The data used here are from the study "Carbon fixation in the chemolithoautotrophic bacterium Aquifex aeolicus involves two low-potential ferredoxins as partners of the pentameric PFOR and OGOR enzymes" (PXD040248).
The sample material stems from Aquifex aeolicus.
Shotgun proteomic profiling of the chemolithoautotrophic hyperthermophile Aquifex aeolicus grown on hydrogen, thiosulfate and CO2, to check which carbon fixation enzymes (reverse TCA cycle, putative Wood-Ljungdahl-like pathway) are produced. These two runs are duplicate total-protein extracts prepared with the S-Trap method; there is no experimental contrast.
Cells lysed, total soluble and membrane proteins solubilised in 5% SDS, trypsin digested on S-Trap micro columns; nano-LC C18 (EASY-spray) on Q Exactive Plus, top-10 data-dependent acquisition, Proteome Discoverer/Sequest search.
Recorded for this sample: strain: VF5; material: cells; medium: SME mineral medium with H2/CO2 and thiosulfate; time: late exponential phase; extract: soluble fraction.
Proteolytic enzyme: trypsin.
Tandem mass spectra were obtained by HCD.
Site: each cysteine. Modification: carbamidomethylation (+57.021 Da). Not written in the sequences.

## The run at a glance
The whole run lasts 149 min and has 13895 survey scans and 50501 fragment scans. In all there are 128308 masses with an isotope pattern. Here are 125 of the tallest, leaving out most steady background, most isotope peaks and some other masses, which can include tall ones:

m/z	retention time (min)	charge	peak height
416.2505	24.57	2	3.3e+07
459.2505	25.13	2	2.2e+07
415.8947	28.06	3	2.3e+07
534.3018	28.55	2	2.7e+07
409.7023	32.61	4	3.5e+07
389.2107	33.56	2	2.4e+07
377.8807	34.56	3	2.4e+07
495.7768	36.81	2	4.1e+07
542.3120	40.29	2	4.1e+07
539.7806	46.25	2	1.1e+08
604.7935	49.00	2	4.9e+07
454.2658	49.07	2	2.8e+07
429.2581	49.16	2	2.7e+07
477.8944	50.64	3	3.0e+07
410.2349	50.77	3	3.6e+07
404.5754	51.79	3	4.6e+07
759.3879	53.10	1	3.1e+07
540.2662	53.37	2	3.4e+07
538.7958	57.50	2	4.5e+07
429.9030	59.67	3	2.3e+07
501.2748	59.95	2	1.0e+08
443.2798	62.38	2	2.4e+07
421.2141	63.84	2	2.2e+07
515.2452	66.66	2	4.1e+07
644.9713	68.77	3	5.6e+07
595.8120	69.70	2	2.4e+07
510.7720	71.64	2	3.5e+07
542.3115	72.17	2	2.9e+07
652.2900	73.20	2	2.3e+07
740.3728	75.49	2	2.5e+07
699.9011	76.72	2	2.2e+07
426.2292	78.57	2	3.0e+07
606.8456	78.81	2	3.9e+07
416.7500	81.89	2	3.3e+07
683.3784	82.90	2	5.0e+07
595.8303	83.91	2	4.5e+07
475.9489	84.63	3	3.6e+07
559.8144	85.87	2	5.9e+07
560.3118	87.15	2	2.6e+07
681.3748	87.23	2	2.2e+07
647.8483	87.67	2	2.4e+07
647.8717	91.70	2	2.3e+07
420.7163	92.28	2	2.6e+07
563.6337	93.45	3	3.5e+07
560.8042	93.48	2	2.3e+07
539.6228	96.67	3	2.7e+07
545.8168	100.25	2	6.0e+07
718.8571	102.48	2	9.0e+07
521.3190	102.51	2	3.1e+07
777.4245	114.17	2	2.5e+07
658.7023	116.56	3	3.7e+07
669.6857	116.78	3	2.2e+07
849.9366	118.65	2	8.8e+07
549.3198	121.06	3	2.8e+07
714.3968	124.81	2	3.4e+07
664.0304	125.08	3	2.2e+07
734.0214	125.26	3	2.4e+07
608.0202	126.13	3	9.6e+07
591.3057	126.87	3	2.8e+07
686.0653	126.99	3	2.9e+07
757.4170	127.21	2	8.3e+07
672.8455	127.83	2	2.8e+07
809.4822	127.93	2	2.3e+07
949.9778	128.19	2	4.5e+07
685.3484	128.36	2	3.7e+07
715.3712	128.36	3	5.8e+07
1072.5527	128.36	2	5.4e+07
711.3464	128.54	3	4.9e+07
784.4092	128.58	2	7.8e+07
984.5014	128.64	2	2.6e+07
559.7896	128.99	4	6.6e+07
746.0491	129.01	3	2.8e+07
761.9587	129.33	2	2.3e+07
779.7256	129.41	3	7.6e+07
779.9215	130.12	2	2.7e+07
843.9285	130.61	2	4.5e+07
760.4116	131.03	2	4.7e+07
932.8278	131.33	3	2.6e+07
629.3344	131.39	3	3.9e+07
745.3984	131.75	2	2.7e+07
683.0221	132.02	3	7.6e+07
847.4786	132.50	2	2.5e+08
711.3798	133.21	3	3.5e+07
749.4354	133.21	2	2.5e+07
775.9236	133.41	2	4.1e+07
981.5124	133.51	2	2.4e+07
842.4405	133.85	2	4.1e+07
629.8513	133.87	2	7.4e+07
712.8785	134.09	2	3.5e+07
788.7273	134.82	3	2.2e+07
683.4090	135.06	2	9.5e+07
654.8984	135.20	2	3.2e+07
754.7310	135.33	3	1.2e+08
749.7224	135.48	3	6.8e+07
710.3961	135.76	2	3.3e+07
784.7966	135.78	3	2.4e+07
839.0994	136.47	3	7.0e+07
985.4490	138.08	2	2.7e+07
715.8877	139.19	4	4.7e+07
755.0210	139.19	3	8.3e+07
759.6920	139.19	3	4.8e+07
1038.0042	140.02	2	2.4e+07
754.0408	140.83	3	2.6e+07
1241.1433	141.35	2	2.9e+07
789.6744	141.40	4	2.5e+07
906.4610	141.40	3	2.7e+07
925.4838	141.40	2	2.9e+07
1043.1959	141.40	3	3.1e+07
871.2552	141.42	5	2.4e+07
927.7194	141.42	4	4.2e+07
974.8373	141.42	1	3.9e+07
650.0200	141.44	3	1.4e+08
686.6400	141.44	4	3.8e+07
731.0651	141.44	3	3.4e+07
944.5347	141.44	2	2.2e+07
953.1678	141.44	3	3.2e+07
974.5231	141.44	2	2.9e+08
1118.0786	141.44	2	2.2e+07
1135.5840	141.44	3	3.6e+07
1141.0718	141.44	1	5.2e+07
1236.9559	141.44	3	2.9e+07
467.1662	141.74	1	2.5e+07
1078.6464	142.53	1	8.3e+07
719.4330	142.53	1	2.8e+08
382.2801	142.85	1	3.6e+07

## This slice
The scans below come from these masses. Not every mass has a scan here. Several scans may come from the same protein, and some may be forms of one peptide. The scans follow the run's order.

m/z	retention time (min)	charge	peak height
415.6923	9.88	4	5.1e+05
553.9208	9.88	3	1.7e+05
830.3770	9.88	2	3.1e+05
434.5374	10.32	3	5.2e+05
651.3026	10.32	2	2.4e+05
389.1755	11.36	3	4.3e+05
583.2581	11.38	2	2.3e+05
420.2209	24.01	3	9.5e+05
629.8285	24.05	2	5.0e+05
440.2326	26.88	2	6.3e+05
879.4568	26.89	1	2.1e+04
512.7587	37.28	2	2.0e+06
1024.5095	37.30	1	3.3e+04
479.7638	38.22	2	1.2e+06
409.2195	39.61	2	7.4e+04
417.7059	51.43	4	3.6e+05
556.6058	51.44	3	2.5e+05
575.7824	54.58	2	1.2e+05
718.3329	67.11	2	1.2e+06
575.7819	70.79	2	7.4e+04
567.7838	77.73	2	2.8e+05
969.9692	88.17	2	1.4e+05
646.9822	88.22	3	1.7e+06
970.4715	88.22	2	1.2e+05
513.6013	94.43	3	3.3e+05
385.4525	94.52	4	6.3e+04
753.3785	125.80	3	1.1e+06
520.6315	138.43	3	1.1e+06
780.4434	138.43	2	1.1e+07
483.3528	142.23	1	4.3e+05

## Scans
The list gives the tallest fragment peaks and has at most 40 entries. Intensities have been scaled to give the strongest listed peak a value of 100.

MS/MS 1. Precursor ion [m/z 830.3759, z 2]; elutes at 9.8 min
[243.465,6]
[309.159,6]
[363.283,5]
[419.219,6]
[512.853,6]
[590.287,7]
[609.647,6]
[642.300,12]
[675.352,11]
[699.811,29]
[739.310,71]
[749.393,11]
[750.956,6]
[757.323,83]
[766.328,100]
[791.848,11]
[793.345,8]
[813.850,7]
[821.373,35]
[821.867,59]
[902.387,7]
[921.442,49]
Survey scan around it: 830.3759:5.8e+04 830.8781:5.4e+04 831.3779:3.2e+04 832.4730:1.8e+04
Identified fragments: 921.442 is y7 | 739.310 is b7 | 642.300 is b11++ | 699.811 is b12++ | 757.323 is b13++ | 793.345 is y13-NH3++ | 821.373 is precursor-H2O++ | 821.867 is precursor-NH3++
Likeliest peptide: GGHSREDYPQRDDK
Match confidence: fairly confident, 90%
Protein: Succinate dehydrogenase flavoprotein subunit (frdA, O66855)

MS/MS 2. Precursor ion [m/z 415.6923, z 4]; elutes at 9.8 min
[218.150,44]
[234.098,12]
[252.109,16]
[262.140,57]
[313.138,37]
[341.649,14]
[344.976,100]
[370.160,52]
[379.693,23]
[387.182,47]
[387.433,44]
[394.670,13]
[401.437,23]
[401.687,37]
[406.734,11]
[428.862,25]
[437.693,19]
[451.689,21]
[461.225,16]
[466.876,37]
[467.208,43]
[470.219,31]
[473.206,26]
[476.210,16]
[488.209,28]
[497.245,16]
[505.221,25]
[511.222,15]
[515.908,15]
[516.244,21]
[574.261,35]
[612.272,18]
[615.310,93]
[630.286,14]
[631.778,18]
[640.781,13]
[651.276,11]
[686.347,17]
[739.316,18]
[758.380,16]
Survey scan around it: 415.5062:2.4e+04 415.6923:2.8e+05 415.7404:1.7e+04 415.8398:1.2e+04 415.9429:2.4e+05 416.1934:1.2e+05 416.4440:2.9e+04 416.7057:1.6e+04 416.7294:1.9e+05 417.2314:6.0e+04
Identified fragments: 262.140 is y2 | 758.380 is y6 | 379.693 is y6++ | 461.225 is y7++ | 470.219 is y11+++ | 515.908 is y12+++ | 387.182 is y12++++ | 401.437 is y13++++ | 252.109 is b3 | 739.316 is b7 | 370.160 is b7++ | 451.689 is b8++ | 466.876 is b12+++ | 505.221 is b13+++ | 516.244 is y4-NH3 | 574.261 is y9-H2O++ | 234.098 is b3-H2O | 488.209 is int SRED | 497.245 is int PQRD | 612.272 is int PQRDD | 387.433 is y12++++ isotope | 401.687 is y13++++ isotope | 467.208 is b12+++ isotope
Likeliest peptide: GGHSREDYPQRDDK
Match confidence: fairly confident, 90%
Protein: Succinate dehydrogenase flavoprotein subunit (frdA, O66855)

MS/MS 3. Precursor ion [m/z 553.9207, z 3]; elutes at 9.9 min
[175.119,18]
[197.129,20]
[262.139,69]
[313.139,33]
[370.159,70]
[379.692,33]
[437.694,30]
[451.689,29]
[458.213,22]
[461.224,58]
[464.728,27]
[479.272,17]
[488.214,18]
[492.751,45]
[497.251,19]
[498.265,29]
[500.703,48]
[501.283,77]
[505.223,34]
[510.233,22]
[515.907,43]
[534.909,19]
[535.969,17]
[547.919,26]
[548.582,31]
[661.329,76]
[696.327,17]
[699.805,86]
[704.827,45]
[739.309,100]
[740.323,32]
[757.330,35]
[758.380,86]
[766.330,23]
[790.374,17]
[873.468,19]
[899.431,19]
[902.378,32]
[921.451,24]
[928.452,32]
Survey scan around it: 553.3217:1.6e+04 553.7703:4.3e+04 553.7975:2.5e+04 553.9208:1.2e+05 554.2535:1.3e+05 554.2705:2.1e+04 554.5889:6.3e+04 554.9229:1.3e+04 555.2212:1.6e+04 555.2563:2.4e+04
Same neutral mass as scan 2, at another charge and at about the same time. Recurring here: that scan's b7, b7++, b8++, y2, y6, y6++, y7++ and y12+++.
Identified fragments: 262.139 is y2 | 661.329 is y5 | 758.380 is y6 | 379.692 is y6++ | 921.451 is y7 | 461.224 is y7++ | 704.827 is y11++ | 515.907 is y12+++ | 534.909 is y13+++ | 739.309 is b7 | 370.159 is b7++ | 902.378 is b8 | 451.689 is b8++ | 699.805 is b12++ | 757.330 is b13++ | 510.233 is y8-NH3++ | 547.919 is precursor-H2O+++
Likeliest peptide: GGHSREDYPQRDDK
Match confidence: fairly confident, 90%
Protein: Succinate dehydrogenase flavoprotein subunit (frdA, O66855)

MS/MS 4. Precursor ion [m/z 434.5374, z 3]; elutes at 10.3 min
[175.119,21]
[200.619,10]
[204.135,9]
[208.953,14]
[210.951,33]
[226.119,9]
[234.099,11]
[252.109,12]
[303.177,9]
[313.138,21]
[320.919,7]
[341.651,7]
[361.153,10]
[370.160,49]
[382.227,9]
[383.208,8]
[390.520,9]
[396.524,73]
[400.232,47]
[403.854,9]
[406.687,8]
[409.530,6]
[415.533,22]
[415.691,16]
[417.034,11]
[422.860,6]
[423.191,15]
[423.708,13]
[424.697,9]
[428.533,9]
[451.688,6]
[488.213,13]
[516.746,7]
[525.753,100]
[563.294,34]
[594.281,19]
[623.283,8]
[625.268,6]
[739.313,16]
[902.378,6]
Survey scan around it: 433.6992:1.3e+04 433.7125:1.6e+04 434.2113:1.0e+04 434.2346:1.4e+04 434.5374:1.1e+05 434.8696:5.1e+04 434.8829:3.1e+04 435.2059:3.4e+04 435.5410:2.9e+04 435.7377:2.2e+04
Relative to scan 2, the neutral mass is about 358.15 Da lighter. Recurring here: scan 2's b3, b7, b7++ and b8++. Shifted by that mass, divided by the ion's charge: that scan's y6 to 400.232 (y3 here), y6++ to 200.619 (y3++ here), y12+++ to 396.524 (y9+++ here).
Identified fragments: 175.119 is y1 | 303.177 is y2 | 400.232 is y3 | 200.619 is y3++ | 563.294 is y4 | 525.753 is y8++ | 594.281 is y9++ | 396.524 is y9+++ | 415.533 is y10+++ | 252.109 is b3 | 739.313 is b7 | 370.160 is b7++ | 902.378 is b8 | 451.688 is b8++ | 383.208 is y3-NH3 | 516.746 is y8-H2O++ | 234.099 is b3-H2O | 361.153 is b7-H2O++ | 428.533 is precursor-H2O+++ | 226.119 is int PQ | 488.213 is int SRED
Likeliest peptide: GGHSREDYPQR
Match confidence: confident, 99%
Protein: Succinate dehydrogenase flavoprotein subunit (frdA, O66855)

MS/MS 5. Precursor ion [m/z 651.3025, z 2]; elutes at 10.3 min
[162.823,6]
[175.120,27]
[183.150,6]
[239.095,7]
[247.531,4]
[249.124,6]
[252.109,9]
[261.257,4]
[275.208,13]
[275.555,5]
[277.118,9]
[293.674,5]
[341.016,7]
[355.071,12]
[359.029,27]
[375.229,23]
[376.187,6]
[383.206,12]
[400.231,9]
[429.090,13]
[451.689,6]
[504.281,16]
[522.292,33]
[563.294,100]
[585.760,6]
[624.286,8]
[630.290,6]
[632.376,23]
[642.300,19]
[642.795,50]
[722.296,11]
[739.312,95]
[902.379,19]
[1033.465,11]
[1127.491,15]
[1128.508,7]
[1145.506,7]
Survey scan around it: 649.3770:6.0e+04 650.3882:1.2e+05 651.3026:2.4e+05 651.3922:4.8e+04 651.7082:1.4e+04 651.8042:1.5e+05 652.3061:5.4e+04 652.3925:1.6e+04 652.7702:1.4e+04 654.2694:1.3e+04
The same neutral mass as scan 4, at another charge and at about the same time. Recurring here: that scan's b3, b7, b8, b8++, y1, y3 and y4.
Identified fragments: 175.120 is y1 | 400.231 is y3 | 563.294 is y4 | 252.109 is b3 | 624.286 is b6 | 739.312 is b7 | 902.379 is b8 | 451.689 is b8++ | 1127.491 is b10 | 383.206 is y3-NH3 | 1033.465 is y8-NH3 | 642.300 is precursor-H2O++ | 642.795 is precursor-NH3++
Likeliest peptide: GGHSREDYPQR
Match confidence: confident, 99%
Protein: Succinate dehydrogenase flavoprotein subunit (frdA, O66855)

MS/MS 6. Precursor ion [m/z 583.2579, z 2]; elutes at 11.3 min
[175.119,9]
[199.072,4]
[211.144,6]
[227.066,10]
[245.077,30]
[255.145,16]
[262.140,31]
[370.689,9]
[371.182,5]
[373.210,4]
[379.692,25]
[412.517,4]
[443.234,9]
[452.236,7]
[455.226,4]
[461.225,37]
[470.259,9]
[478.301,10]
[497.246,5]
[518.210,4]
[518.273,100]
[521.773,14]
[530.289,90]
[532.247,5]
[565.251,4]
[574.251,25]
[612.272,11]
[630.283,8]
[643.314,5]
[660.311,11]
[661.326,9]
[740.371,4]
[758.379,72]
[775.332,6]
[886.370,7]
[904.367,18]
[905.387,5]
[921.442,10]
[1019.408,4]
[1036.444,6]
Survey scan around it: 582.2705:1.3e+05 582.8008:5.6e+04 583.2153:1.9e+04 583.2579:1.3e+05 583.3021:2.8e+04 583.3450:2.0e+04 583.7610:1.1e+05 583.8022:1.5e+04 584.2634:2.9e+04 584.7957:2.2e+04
Relative to scan 2, this peptide measures about 494.24 Da lighter. Recurring here: scan 2's y2, y6, y6++ and y7++. Shifted by that mass: scan 2's b7 to 245.077 (b2 here).
Identified fragments: 262.140 is y2 | 661.326 is y5 | 758.379 is y6 | 379.692 is y6++ | 921.442 is y7 | 461.225 is y7++ | 245.077 is b2 | 904.367 is b7 | 1019.408 is b8 | 643.314 is y5-H2O | 740.371 is y6-H2O | 370.689 is y6-H2O++ | 371.182 is y6-NH3++ | 227.066 is b2-H2O | 886.370 is b7-H2O | 574.251 is precursor-H2O++ | 497.246 is int PQRD | 612.272 is int PQRDD
Likeliest peptide: EDYPQRDDK
Match confidence: confident, 99%
Protein: Succinate dehydrogenase flavoprotein subunit (frdA, O66855)

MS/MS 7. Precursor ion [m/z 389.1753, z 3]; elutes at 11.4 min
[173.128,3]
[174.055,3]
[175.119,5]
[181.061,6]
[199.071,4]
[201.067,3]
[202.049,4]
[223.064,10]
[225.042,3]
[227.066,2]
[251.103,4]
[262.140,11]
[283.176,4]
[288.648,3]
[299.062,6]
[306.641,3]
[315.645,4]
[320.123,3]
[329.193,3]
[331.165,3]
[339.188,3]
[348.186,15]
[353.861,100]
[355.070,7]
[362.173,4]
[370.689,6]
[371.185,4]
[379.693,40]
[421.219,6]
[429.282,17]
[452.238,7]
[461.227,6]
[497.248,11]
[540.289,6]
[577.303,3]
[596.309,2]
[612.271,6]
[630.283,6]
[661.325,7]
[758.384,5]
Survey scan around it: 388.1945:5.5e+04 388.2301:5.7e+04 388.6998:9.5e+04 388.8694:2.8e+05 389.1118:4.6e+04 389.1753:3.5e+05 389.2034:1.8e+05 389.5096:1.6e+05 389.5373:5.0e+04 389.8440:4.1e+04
The same neutral mass as scan 6, at another charge and at about the same time. Recurring here: that scan's y2, y5, y6, y6++ and y7++.
Identified fragments: 262.140 is y2 | 661.325 is y5 | 331.165 is y5++ | 758.384 is y6 | 379.693 is y6++ | 461.227 is y7++ | 370.689 is y6-H2O++ | 371.185 is y6-NH3++ | 227.066 is b2-H2O | 497.248 is int PQRD | 612.271 is int PQRDD
Likeliest peptide: EDYPQRDDK
Match confidence: confident, 99%
Protein: Succinate dehydrogenase flavoprotein subunit (frdA, O66855)

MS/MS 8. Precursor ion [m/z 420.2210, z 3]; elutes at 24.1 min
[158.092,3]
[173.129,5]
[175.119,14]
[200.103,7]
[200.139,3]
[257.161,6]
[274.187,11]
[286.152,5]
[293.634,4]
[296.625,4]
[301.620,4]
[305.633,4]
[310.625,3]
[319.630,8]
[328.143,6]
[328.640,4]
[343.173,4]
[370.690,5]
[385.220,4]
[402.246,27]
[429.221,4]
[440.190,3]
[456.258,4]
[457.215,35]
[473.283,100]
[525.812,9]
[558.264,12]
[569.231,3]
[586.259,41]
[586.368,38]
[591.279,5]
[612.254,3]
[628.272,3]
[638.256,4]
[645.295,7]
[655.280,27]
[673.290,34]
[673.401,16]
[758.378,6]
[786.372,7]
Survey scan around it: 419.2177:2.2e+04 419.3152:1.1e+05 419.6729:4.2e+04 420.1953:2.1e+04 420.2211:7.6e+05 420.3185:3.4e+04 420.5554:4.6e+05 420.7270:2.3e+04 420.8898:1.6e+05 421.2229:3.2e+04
Identified fragments: 175.119 is y1 | 274.187 is y2 | 402.246 is y3 | 473.283 is y4 | 586.368 is y5 | 673.401 is y6 | 286.152 is b2 | 343.173 is b3 | 457.215 is b4 | 586.259 is b5 | 293.634 is b5++ | 673.290 is b6 | 786.372 is b7 | 158.092 is y1-NH3 | 257.161 is y2-NH3 | 385.220 is y3-NH3 | 456.258 is y4-NH3 | 440.190 is b4-NH3 | 569.231 is b5-NH3 | 655.280 is b6-H2O | 328.143 is b6-H2O++ | 328.640 is b6-NH3++ | 429.221 is a4 | 558.264 is a5 | 645.295 is a6 | 758.378 is a7 | 200.103 is int AQ
Likeliest peptide: REGNESLAQVR
Match confidence: confident, 99%
Protein: Succinate dehydrogenase flavoprotein subunit (frdA, O66855)

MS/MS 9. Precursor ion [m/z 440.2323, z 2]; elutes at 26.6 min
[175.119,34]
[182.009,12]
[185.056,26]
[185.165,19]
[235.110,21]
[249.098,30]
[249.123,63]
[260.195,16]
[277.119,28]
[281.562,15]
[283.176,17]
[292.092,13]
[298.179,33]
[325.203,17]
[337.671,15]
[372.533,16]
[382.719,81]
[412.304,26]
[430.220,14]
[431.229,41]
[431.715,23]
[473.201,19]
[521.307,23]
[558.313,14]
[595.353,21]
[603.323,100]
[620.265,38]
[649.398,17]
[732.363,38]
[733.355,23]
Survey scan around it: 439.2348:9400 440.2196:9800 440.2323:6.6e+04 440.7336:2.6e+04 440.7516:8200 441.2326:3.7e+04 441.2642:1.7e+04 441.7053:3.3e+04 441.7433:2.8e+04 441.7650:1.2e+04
Identified fragments: 260.195 is y2 | 521.307 is y4 | 649.398 is y5 | 325.203 is y5++ | 382.719 is y6++ | 473.201 is b4 | 620.265 is b5 | 733.355 is b6 | 431.229 is precursor-H2O++ | 431.715 is precursor-NH3++
Likeliest peptide: DDKNFLK
Match confidence: confident, 99%
Protein: Succinate dehydrogenase flavoprotein subunit (frdA, O66855)

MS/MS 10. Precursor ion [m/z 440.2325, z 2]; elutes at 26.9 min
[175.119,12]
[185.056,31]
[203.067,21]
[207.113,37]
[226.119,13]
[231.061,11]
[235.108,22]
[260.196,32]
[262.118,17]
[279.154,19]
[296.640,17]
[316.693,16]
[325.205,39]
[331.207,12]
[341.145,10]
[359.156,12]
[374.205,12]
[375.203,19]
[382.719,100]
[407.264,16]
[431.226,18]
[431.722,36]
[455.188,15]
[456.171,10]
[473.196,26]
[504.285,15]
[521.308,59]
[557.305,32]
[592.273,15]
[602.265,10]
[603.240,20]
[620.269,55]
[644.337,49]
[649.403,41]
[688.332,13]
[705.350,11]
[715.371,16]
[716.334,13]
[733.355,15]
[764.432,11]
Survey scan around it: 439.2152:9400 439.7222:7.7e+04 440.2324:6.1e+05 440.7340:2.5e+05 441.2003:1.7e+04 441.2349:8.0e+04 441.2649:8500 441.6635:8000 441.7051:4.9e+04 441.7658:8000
The same precursor as scan 9 and at about the same time. Recurring here: that scan's b4, b5, b6, y2, y4, y5, y5++ and y6++.
Identified fragments: 260.196 is y2 | 407.264 is y3 | 521.308 is y4 | 649.403 is y5 | 325.205 is y5++ | 764.432 is y6 | 382.719 is y6++ | 231.061 is b2 | 359.156 is b3 | 473.196 is b4 | 620.269 is b5 | 733.355 is b6 | 504.285 is y4-NH3 | 316.693 is y5-NH3++ | 374.205 is y6-NH3++ | 341.145 is b3-H2O | 455.188 is b4-H2O | 456.171 is b4-NH3 | 603.240 is b5-NH3 | 203.067 is a2 | 592.273 is a5 | 431.226 is precursor-H2O++ | 431.722 is precursor-NH3++ | 262.118 is int NF | 375.203 is int NFL
Likeliest peptide: DDKNFLK
Match confidence: confident, 99%
Protein: Succinate dehydrogenase flavoprotein subunit (frdA, O66855)
Probable second peptide in the scan: YASPEGVR (2+, m/z 439.72): 175.119 is y1 | 235.108 is b2 | 331.207 is y3 | 557.305 is y5 | 644.337 is y6 | 715.371 is y7

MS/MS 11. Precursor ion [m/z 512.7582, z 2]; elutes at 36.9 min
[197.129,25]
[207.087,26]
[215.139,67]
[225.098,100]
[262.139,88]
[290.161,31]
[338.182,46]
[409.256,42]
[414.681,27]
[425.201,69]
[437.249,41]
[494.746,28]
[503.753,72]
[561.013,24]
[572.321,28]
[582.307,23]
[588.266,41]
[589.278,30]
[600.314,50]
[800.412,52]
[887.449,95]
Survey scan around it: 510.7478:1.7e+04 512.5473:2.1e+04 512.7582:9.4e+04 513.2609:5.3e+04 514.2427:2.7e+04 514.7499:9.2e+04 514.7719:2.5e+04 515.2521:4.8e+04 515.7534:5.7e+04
Identified fragments: 262.139 is y2 | 425.201 is y3 | 588.266 is y4 | 800.412 is y6 | 887.449 is y7 | 225.098 is b2 | 338.182 is b3 | 437.249 is b4 | 600.314 is b5 | 207.087 is b2-H2O | 582.307 is b5-H2O | 409.256 is a4 | 572.321 is a5 | 503.753 is precursor-H2O++
Likeliest peptide: HSLVYYDK
Match confidence: confident, 99%
Protein: Succinate dehydrogenase flavoprotein subunit (frdA, O66855)

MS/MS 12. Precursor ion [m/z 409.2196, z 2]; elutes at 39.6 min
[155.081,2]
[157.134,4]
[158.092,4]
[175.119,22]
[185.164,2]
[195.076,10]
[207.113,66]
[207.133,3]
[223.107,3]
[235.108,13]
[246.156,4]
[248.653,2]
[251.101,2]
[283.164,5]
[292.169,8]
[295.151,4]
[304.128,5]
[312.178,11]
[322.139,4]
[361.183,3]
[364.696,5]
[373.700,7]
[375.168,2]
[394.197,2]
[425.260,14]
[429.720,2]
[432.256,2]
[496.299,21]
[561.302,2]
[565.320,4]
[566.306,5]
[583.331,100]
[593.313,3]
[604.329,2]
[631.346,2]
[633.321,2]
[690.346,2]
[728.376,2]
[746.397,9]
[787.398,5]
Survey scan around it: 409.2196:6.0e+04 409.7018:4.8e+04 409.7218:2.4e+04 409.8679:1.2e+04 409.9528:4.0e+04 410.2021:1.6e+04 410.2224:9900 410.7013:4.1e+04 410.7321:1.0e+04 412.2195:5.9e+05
Identified fragments: 175.119 is y1 | 312.178 is y2 | 425.260 is y3 | 496.299 is y4 | 248.653 is y4++ | 583.331 is y5 | 292.169 is y5++ | 746.397 is y6 | 373.700 is y6++ | 235.108 is b2 | 322.139 is b3 | 158.092 is y1-NH3 | 295.151 is y2-NH3 | 565.320 is y5-H2O | 566.306 is y5-NH3 | 283.164 is y5-H2O++ | 364.696 is y6-H2O++ | 304.128 is b3-H2O | 375.168 is b4-H2O | 207.113 is a2 | 223.107 is int YS-CO | 251.101 is int YS
Likeliest peptide: AYSALHR
Match confidence: confident, 99%
Protein: Succinate dehydrogenase flavoprotein subunit (frdA, O66855)

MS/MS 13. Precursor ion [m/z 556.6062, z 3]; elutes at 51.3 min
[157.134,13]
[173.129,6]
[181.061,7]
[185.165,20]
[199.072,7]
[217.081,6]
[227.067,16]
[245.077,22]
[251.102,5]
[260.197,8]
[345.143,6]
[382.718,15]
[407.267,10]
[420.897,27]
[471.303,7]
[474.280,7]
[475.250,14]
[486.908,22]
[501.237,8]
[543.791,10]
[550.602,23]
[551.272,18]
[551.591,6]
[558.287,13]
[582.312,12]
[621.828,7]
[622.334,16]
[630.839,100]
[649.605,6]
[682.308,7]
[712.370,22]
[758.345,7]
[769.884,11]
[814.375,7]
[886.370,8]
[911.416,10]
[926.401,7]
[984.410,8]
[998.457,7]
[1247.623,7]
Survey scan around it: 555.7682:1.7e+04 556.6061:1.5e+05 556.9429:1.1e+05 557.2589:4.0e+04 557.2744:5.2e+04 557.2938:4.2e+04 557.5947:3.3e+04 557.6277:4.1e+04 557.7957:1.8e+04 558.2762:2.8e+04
Relative to scan 7, the neutral mass is about 502.29 Da heavier. Shifted by that mass, divided by the ion's charge: scan 7's y5++ to 582.312 (y9++ here), y6++ to 630.839 (y10++ here), y7++ to 712.370 (y11++ here).
Identified fragments: 260.197 is y2 | 407.267 is y3 | 382.718 is y6++ | 582.312 is y9++ | 630.839 is y10++ | 420.897 is y10+++ | 712.370 is y11++ | 475.250 is y11+++ | 769.884 is y12++ | 245.077 is b2 | 621.828 is y10-H2O++ | 227.067 is b2-H2O | 886.370 is b7-H2O | 217.081 is a2 | 550.602 is precursor-H2O+++
Likeliest peptide: EDYPQRDDKNFLK
Match confidence: confident, 99%
Protein: Succinate dehydrogenase flavoprotein subunit (frdA, O66855)

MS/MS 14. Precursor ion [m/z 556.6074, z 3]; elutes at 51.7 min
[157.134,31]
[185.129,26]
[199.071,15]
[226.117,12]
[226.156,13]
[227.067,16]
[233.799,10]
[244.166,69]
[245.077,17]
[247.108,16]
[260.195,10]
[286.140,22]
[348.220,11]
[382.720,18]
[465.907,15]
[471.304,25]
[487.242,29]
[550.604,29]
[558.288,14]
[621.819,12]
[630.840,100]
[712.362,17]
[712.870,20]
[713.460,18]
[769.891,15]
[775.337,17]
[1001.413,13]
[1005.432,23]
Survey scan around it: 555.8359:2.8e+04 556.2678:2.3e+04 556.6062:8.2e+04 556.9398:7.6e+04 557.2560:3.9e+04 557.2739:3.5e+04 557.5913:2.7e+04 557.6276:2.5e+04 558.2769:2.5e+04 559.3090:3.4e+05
Same precursor as scan 13 and at about the same time. Recurring here: scan 13's b2, y2, y6++, y10++, y11++ and y12++.
Identified fragments: 260.195 is y2 | 382.720 is y6++ | 630.840 is y10++ | 712.362 is y11++ | 769.891 is y12++ | 245.077 is b2 | 227.067 is b2-H2O | 1001.413 is b8-H2O | 550.604 is precursor-H2O+++ | 712.870 is y11++ isotope
Likeliest peptide: EDYPQRDDKNFLK
Match confidence: fairly confident, 90%
Protein: Succinate dehydrogenase flavoprotein subunit (frdA, O66855)

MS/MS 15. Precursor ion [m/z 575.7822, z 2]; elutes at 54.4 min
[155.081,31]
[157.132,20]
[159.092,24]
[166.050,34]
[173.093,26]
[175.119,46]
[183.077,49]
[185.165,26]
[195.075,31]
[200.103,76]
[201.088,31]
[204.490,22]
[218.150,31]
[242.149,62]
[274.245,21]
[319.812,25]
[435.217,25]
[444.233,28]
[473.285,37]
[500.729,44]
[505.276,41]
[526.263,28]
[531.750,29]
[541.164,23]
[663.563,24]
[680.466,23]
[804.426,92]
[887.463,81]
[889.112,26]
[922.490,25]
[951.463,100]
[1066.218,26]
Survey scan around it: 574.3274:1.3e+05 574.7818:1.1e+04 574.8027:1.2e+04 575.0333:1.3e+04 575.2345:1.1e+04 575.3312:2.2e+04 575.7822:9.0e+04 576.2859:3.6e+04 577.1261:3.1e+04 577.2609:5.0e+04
Identified fragments: 218.150 is y2 | 505.276 is y4 | 804.426 is y7 | 951.463 is y8 | 200.103 is b2 | 887.463 is y8-CH4SO | 531.750 is y9-NH3++ | 183.077 is b2-NH3 | 159.092 is imm W
Likeliest peptide: AQM[Oxidation]GEITWAK
Match confidence: fairly confident, 90%
Protein: Succinate dehydrogenase flavoprotein subunit (frdA, O66855)

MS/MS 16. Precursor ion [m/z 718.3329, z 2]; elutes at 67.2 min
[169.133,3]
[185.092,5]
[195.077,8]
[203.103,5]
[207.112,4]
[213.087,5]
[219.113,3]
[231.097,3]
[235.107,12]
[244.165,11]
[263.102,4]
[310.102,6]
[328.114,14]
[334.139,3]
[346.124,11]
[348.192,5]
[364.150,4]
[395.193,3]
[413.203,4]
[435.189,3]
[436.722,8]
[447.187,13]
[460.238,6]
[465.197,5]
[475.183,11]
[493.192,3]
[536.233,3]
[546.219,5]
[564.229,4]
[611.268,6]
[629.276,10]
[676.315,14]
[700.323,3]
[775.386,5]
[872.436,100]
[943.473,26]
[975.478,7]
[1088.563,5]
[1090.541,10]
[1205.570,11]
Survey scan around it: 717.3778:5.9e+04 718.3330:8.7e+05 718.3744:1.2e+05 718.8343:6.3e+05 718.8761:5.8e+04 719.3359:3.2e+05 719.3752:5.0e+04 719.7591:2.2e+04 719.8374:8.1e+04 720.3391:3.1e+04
Identified fragments: 244.165 is y2 | 460.238 is y4 | 676.315 is y6 | 775.386 is y7 | 872.436 is y8 | 436.722 is y8++ | 943.473 is y9 | 1090.541 is y10 | 1205.570 is y11 | 231.097 is b2 | 346.124 is b3 | 493.192 is b4 | 564.229 is b5 | 213.087 is b2-H2O | 328.114 is b3-H2O | 475.183 is b4-H2O | 546.219 is b5-H2O | 203.103 is a2 | 465.197 is a4 | 536.233 is a5 | 219.113 is int FA | 235.107 is int DF-CO | 263.102 is int DF | 334.139 is int DFA | 364.150 is int TDF | 413.203 is int PVSE | 435.189 is int TDFA | 629.276 is int PVSESE
Likeliest peptide: ETDFAPVSESEPK
Match confidence: confident, 99%
Protein: Succinate dehydrogenase flavoprotein subunit (frdA, O66855)

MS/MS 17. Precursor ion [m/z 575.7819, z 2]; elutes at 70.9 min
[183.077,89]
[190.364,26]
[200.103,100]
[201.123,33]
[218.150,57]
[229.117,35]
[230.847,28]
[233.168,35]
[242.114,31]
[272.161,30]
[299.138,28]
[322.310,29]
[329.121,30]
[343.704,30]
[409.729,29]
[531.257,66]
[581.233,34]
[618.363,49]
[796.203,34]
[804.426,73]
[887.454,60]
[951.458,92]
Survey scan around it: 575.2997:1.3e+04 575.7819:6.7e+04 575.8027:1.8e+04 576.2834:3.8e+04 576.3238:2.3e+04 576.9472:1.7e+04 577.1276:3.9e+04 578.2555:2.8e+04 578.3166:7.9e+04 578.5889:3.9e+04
The same precursor as scan 15, but 17 min later. Shared peaks include that scan's b2, y2, y7 and y8.
Identified fragments: 218.150 is y2 | 618.363 is y5 | 804.426 is y7 | 951.458 is y8 | 200.103 is b2 | 201.123 is y2-NH3 | 531.257 is y9-H2O++ | 183.077 is b2-NH3
Likeliest peptide: AQM[Oxidation]GEITWAK
Match confidence: fairly confident, 90%
Protein: Succinate dehydrogenase flavoprotein subunit (frdA, O66855)

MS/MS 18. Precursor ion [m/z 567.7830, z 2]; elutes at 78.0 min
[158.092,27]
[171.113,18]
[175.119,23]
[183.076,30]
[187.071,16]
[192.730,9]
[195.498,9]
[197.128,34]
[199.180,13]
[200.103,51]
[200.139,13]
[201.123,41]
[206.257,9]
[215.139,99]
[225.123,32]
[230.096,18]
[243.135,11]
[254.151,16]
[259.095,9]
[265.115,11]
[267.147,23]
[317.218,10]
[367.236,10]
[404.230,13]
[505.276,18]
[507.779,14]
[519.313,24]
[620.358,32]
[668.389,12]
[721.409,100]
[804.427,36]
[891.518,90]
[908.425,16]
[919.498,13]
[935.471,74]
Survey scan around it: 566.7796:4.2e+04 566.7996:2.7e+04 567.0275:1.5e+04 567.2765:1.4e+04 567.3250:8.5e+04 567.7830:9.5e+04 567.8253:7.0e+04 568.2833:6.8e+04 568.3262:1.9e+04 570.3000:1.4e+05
Relative to scan 17, this peptide measures about 16.00 Da lighter. The peaks in common include that scan's b2 and y7. Shifted by that mass: scan 17's y8 to 935.471.
Identified fragments: 404.230 is y3 | 505.276 is y4 | 804.427 is y7 | 935.471 is y8 | 200.103 is b2 | 200.139 is y2-H2O | 201.123 is y2-NH3 | 183.076 is b2-NH3
Likeliest peptide: AQMGEITWAK
Match confidence: fairly confident, 90%
Protein: Succinate dehydrogenase flavoprotein subunit (frdA, O66855)

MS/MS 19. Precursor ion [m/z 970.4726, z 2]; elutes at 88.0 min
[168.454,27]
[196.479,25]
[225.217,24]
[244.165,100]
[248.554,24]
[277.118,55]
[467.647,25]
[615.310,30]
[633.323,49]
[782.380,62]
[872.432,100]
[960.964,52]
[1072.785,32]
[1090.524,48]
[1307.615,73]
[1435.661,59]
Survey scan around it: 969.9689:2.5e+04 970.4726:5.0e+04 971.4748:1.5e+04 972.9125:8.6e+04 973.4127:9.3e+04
Identified fragments: 244.165 is y2 | 872.432 is y8 | 1435.661 is y13 | 782.380 is y14++ | 277.118 is b2 | 633.323 is b5 | 615.310 is b5-H2O | 960.964 is precursor-H2O++
Likeliest peptide: EFVKETDFAPVSESEPK selected as M+1
Match confidence: fairly confident, 90%
Protein: Succinate dehydrogenase flavoprotein subunit (frdA, O66855)

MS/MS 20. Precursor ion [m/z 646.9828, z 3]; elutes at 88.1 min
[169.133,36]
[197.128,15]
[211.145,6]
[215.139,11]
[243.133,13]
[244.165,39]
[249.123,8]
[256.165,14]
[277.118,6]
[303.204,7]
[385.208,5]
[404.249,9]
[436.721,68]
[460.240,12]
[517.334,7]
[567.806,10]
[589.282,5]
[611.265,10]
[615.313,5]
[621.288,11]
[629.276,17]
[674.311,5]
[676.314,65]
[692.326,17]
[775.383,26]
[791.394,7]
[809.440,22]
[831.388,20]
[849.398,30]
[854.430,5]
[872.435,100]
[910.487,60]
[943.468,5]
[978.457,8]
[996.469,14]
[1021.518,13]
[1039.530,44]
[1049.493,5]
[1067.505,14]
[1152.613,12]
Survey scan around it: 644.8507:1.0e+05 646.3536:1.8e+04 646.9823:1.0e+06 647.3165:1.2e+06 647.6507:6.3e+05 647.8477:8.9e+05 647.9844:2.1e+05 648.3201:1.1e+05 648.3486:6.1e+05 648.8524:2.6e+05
Compared with scan 16, this peptide measures about 503.28 Da heavier. Shared peaks include scan 16's y2, y4, y6, y7, y8, y8++ and y9. Shifted by that mass: scan 16's b3 to 849.398 (b7 here), b4 to 996.469 (b8 here), b5 to 1067.505 (b9 here).
Identified fragments: 244.165 is y2 | 460.240 is y4 | 589.282 is y5 | 676.314 is y6 | 775.383 is y7 | 872.435 is y8 | 436.721 is y8++ | 943.468 is y9 | 277.118 is b2 | 849.398 is b7 | 996.469 is b8 | 1067.505 is b9 | 854.430 is y8-H2O | 615.313 is b5-H2O | 831.388 is b7-H2O | 978.457 is b8-H2O | 1049.493 is b9-H2O | 249.123 is a2 | 169.133 is int PV-CO | 197.128 is int PV | 629.276 is int PVSESE
Likeliest peptide: EFVKETDFAPVSESEPK
Match confidence: confident, 99%
Protein: Succinate dehydrogenase flavoprotein subunit (frdA, O66855)
Probable second peptide in the scan: AALETYEITGVK (2+, m/z 647.85): 256.165 is b3 | 303.204 is y3 | 385.208 is b4 | 404.249 is y4 | 517.334 is y5 | 809.440 is y7 | 910.487 is y8 | 1039.530 is y9 | 1152.613 is y10

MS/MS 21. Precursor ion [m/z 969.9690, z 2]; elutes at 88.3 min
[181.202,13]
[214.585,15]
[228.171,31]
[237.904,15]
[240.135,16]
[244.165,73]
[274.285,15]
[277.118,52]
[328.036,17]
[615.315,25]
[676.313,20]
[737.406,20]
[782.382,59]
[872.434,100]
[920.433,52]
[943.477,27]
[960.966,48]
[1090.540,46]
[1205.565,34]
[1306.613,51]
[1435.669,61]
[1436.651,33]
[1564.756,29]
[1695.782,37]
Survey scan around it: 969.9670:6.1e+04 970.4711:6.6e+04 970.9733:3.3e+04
The same neutral mass as scan 20, in a different charge state and at about the same time. Shared peaks include that scan's b2, y2, y6, y8 and y9.
Identified fragments: 244.165 is y2 | 676.313 is y6 | 872.434 is y8 | 943.477 is y9 | 1090.540 is y10 | 1205.565 is y11 | 1306.613 is y12 | 1435.669 is y13 | 782.382 is y14++ | 277.118 is b2 | 1695.782 is b15 | 615.315 is b5-H2O | 960.966 is precursor-H2O++ | 228.171 is int VK
Likeliest peptide: EFVKETDFAPVSESEPK
Match confidence: confident, 99%
Protein: Succinate dehydrogenase flavoprotein subunit (frdA, O66855)

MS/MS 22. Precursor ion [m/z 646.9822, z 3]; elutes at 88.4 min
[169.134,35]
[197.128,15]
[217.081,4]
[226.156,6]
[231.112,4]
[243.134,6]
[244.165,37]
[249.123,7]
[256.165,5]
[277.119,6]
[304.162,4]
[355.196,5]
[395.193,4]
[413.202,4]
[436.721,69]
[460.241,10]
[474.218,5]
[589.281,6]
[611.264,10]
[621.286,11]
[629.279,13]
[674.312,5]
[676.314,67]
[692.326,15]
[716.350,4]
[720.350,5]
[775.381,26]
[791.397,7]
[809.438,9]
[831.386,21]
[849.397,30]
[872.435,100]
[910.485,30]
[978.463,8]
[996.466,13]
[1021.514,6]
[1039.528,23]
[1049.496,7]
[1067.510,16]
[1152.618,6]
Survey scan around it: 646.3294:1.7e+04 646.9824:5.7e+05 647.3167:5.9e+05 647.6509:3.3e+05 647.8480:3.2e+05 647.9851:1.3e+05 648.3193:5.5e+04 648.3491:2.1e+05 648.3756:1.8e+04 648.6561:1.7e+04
Same neutral mass as scan 21, in a different charge state and at about the same time. Shared peaks include scan 21's b2, y2, y6 and y8.
Identified fragments: 244.165 is y2 | 460.241 is y4 | 589.281 is y5 | 676.314 is y6 | 775.381 is y7 | 872.435 is y8 | 436.721 is y8++ | 277.119 is b2 | 849.397 is b7 | 996.466 is b8 | 1067.510 is b9 | 226.156 is y2-H2O | 355.196 is y3-H2O | 831.386 is b7-H2O | 978.463 is b8-H2O | 1049.496 is b9-H2O | 249.123 is a2 | 169.134 is int PV-CO | 197.128 is int PV | 217.081 is int TD | 413.202 is int PVSE | 474.218 is int KETD | 629.279 is int PVSESE
Likeliest peptide: EFVKETDFAPVSESEPK
Match confidence: confident, 99%
Protein: Succinate dehydrogenase flavoprotein subunit (frdA, O66855)
Probable second peptide in the scan: AALETYEITGVK (2+, m/z 647.85): 256.165 is b3 | 809.438 is y7 | 910.485 is y8 | 1039.528 is y9 | 1152.618 is y10

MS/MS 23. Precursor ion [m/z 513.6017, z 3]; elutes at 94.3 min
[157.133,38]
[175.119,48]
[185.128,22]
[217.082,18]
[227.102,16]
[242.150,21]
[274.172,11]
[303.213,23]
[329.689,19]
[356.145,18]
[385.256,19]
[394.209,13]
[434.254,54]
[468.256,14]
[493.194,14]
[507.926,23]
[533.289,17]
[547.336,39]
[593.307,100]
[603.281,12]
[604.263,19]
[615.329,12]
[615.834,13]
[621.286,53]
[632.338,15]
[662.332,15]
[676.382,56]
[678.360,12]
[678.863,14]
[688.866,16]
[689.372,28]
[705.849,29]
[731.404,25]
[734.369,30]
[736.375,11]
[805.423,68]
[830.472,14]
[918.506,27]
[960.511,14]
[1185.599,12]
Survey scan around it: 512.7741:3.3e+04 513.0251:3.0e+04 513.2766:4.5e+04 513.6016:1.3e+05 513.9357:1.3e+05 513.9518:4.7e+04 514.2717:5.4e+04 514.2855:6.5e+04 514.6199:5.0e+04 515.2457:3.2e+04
Identified fragments: 175.119 is y1 | 303.213 is y2 | 434.254 is y3 | 547.336 is y4 | 274.172 is y4++ | 676.382 is y5 | 805.423 is y6 | 918.506 is y7 | 533.289 is y8++ | 662.332 is y10++ | 705.849 is y11++ | 621.286 is b5 | 734.369 is b6 | 329.689 is y5-H2O++ | 394.209 is y6-H2O++ | 603.281 is b5-H2O | 604.263 is b5-NH3 | 507.926 is precursor-NH3+++ | 217.082 is int SE | 493.194 is int SEEF
Likeliest peptide: KSEEFIEELMKR
Match confidence: confident, 99%
Protein: Succinate dehydrogenase flavoprotein subunit (frdA, O66855)
Probable second peptide in the scan: LAGLPEEVVEEARK (3+, m/z 513.95): 185.128 is b2 | 242.150 is b3 | 632.338 is y5 | 731.404 is y6 | 830.472 is y7

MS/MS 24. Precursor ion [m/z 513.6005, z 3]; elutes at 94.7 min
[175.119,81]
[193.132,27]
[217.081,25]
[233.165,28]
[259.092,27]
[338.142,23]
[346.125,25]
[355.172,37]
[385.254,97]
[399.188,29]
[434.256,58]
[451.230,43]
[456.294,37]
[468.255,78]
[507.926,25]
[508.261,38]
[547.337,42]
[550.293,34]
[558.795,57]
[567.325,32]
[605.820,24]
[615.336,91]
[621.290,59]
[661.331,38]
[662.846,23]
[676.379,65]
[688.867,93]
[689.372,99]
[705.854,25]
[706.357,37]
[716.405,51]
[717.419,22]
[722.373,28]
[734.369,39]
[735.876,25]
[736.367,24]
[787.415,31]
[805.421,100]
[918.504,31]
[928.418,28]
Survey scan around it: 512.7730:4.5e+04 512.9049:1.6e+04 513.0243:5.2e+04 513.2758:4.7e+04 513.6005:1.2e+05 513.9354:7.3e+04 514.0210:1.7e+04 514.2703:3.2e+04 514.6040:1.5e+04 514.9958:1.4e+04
Same precursor as scan 23 and at about the same time. Recurring here: that scan's b6, y1, y3, y4, y5, y6, y7 and y11++.
Identified fragments: 175.119 is y1 | 434.256 is y3 | 547.337 is y4 | 676.379 is y5 | 805.421 is y6 | 918.504 is y7 | 705.854 is y11++ | 621.290 is b5 | 734.369 is b6 | 787.415 is y6-H2O | 507.926 is precursor-NH3+++ | 346.125 is int SEE | 508.261 is precursor-NH3+++ isotope | 706.357 is y11++ isotope
Likeliest peptide: KSEEFIEELMKR
Match confidence: confident, 99%
Protein: Succinate dehydrogenase flavoprotein subunit (frdA, O66855)

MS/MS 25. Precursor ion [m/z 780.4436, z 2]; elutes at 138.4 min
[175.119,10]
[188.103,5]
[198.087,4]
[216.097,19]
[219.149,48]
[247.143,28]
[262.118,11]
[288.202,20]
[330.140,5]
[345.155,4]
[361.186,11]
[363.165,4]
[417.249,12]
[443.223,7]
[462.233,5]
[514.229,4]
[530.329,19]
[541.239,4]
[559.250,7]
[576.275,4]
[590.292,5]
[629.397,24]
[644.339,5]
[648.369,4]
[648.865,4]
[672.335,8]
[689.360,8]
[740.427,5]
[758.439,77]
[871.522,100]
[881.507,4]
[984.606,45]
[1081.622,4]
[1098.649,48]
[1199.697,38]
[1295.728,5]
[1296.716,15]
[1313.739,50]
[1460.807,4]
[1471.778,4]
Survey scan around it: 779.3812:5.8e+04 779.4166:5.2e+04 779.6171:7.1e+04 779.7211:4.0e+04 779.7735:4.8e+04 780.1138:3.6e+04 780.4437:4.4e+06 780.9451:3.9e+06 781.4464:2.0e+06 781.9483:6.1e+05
Identified fragments: 175.119 is y1 | 288.202 is y2 | 417.249 is y3 | 530.329 is y4 | 629.397 is y5 | 758.439 is y6 | 871.522 is y7 | 984.606 is y8 | 1098.649 is y9 | 1199.697 is y10 | 1313.739 is y11 | 1460.807 is y12 | 247.143 is b2 | 361.186 is b3 | 462.233 is b4 | 576.275 is b5 | 689.360 is b6 | 740.427 is y6-H2O | 1081.622 is y9-NH3 | 1295.728 is y11-H2O | 1296.716 is y11-NH3 | 648.369 is y11-H2O++ | 648.865 is y11-NH3++ | 559.250 is b5-NH3 | 672.335 is b6-NH3 | 219.149 is a2 | 188.103 is int NT-CO | 198.087 is int NT-H2O | 216.097 is int NT | 262.118 is int FN | 330.140 is int NTN | 345.155 is int FNT-H2O | 363.165 is int FNT | 443.223 is int NTNL
Likeliest peptide: VFNTNLIEVLELR
Match confidence: confident, 99%
Protein: Succinate dehydrogenase flavoprotein subunit (frdA, O66855)

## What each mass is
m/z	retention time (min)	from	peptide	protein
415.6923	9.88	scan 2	GGHSREDYPQRDDK	frdA
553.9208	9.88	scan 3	GGHSREDYPQRDDK	frdA
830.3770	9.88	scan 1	GGHSREDYPQRDDK	frdA
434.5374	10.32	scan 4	GGHSREDYPQR	frdA
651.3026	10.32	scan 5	GGHSREDYPQR	frdA
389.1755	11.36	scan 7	EDYPQRDDK	frdA
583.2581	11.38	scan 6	EDYPQRDDK	frdA
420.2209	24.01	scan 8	REGNESLAQVR	frdA
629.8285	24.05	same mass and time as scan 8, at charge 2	REGNESLAQVR	frdA
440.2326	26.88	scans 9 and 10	DDKNFLK	frdA
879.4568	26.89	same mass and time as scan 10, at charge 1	DDKNFLK	frdA
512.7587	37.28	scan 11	HSLVYYDK	frdA
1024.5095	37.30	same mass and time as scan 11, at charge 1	HSLVYYDK	frdA
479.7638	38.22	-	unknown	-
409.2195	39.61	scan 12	AYSALHR	frdA
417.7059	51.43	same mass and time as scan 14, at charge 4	EDYPQRDDKNFLK	frdA
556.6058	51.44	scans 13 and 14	EDYPQRDDKNFLK	frdA
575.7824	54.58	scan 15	AQM[Oxidation]GEITWAK	frdA
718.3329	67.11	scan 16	ETDFAPVSESEPK	frdA
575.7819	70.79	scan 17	AQM[Oxidation]GEITWAK	frdA
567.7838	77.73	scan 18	AQMGEITWAK	frdA
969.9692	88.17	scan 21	EFVKETDFAPVSESEPK	frdA
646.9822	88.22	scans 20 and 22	EFVKETDFAPVSESEPK	frdA
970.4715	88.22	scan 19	EFVKETDFAPVSESEPK selected as M+1	frdA
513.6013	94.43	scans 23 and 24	KSEEFIEELMKR	frdA
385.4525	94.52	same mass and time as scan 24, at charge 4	KSEEFIEELMKR	frdA
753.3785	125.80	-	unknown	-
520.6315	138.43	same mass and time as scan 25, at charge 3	VFNTNLIEVLELR	frdA
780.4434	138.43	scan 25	VFNTNLIEVLELR	frdA
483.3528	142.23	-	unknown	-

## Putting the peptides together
- Scans 1, 2, 3, 4, 5, 6, 7, 8, 9, 10, 11, 12, 13, 14, 15, 16, 17, 18, 19, 20, 21, 22, 23, 24 and 25: 13 peptides of Succinate dehydrogenase flavoprotein subunit (frdA, O66855). These scans cover residues 407-455, 490-502, 512-518 and 523-548 of its 571 residues.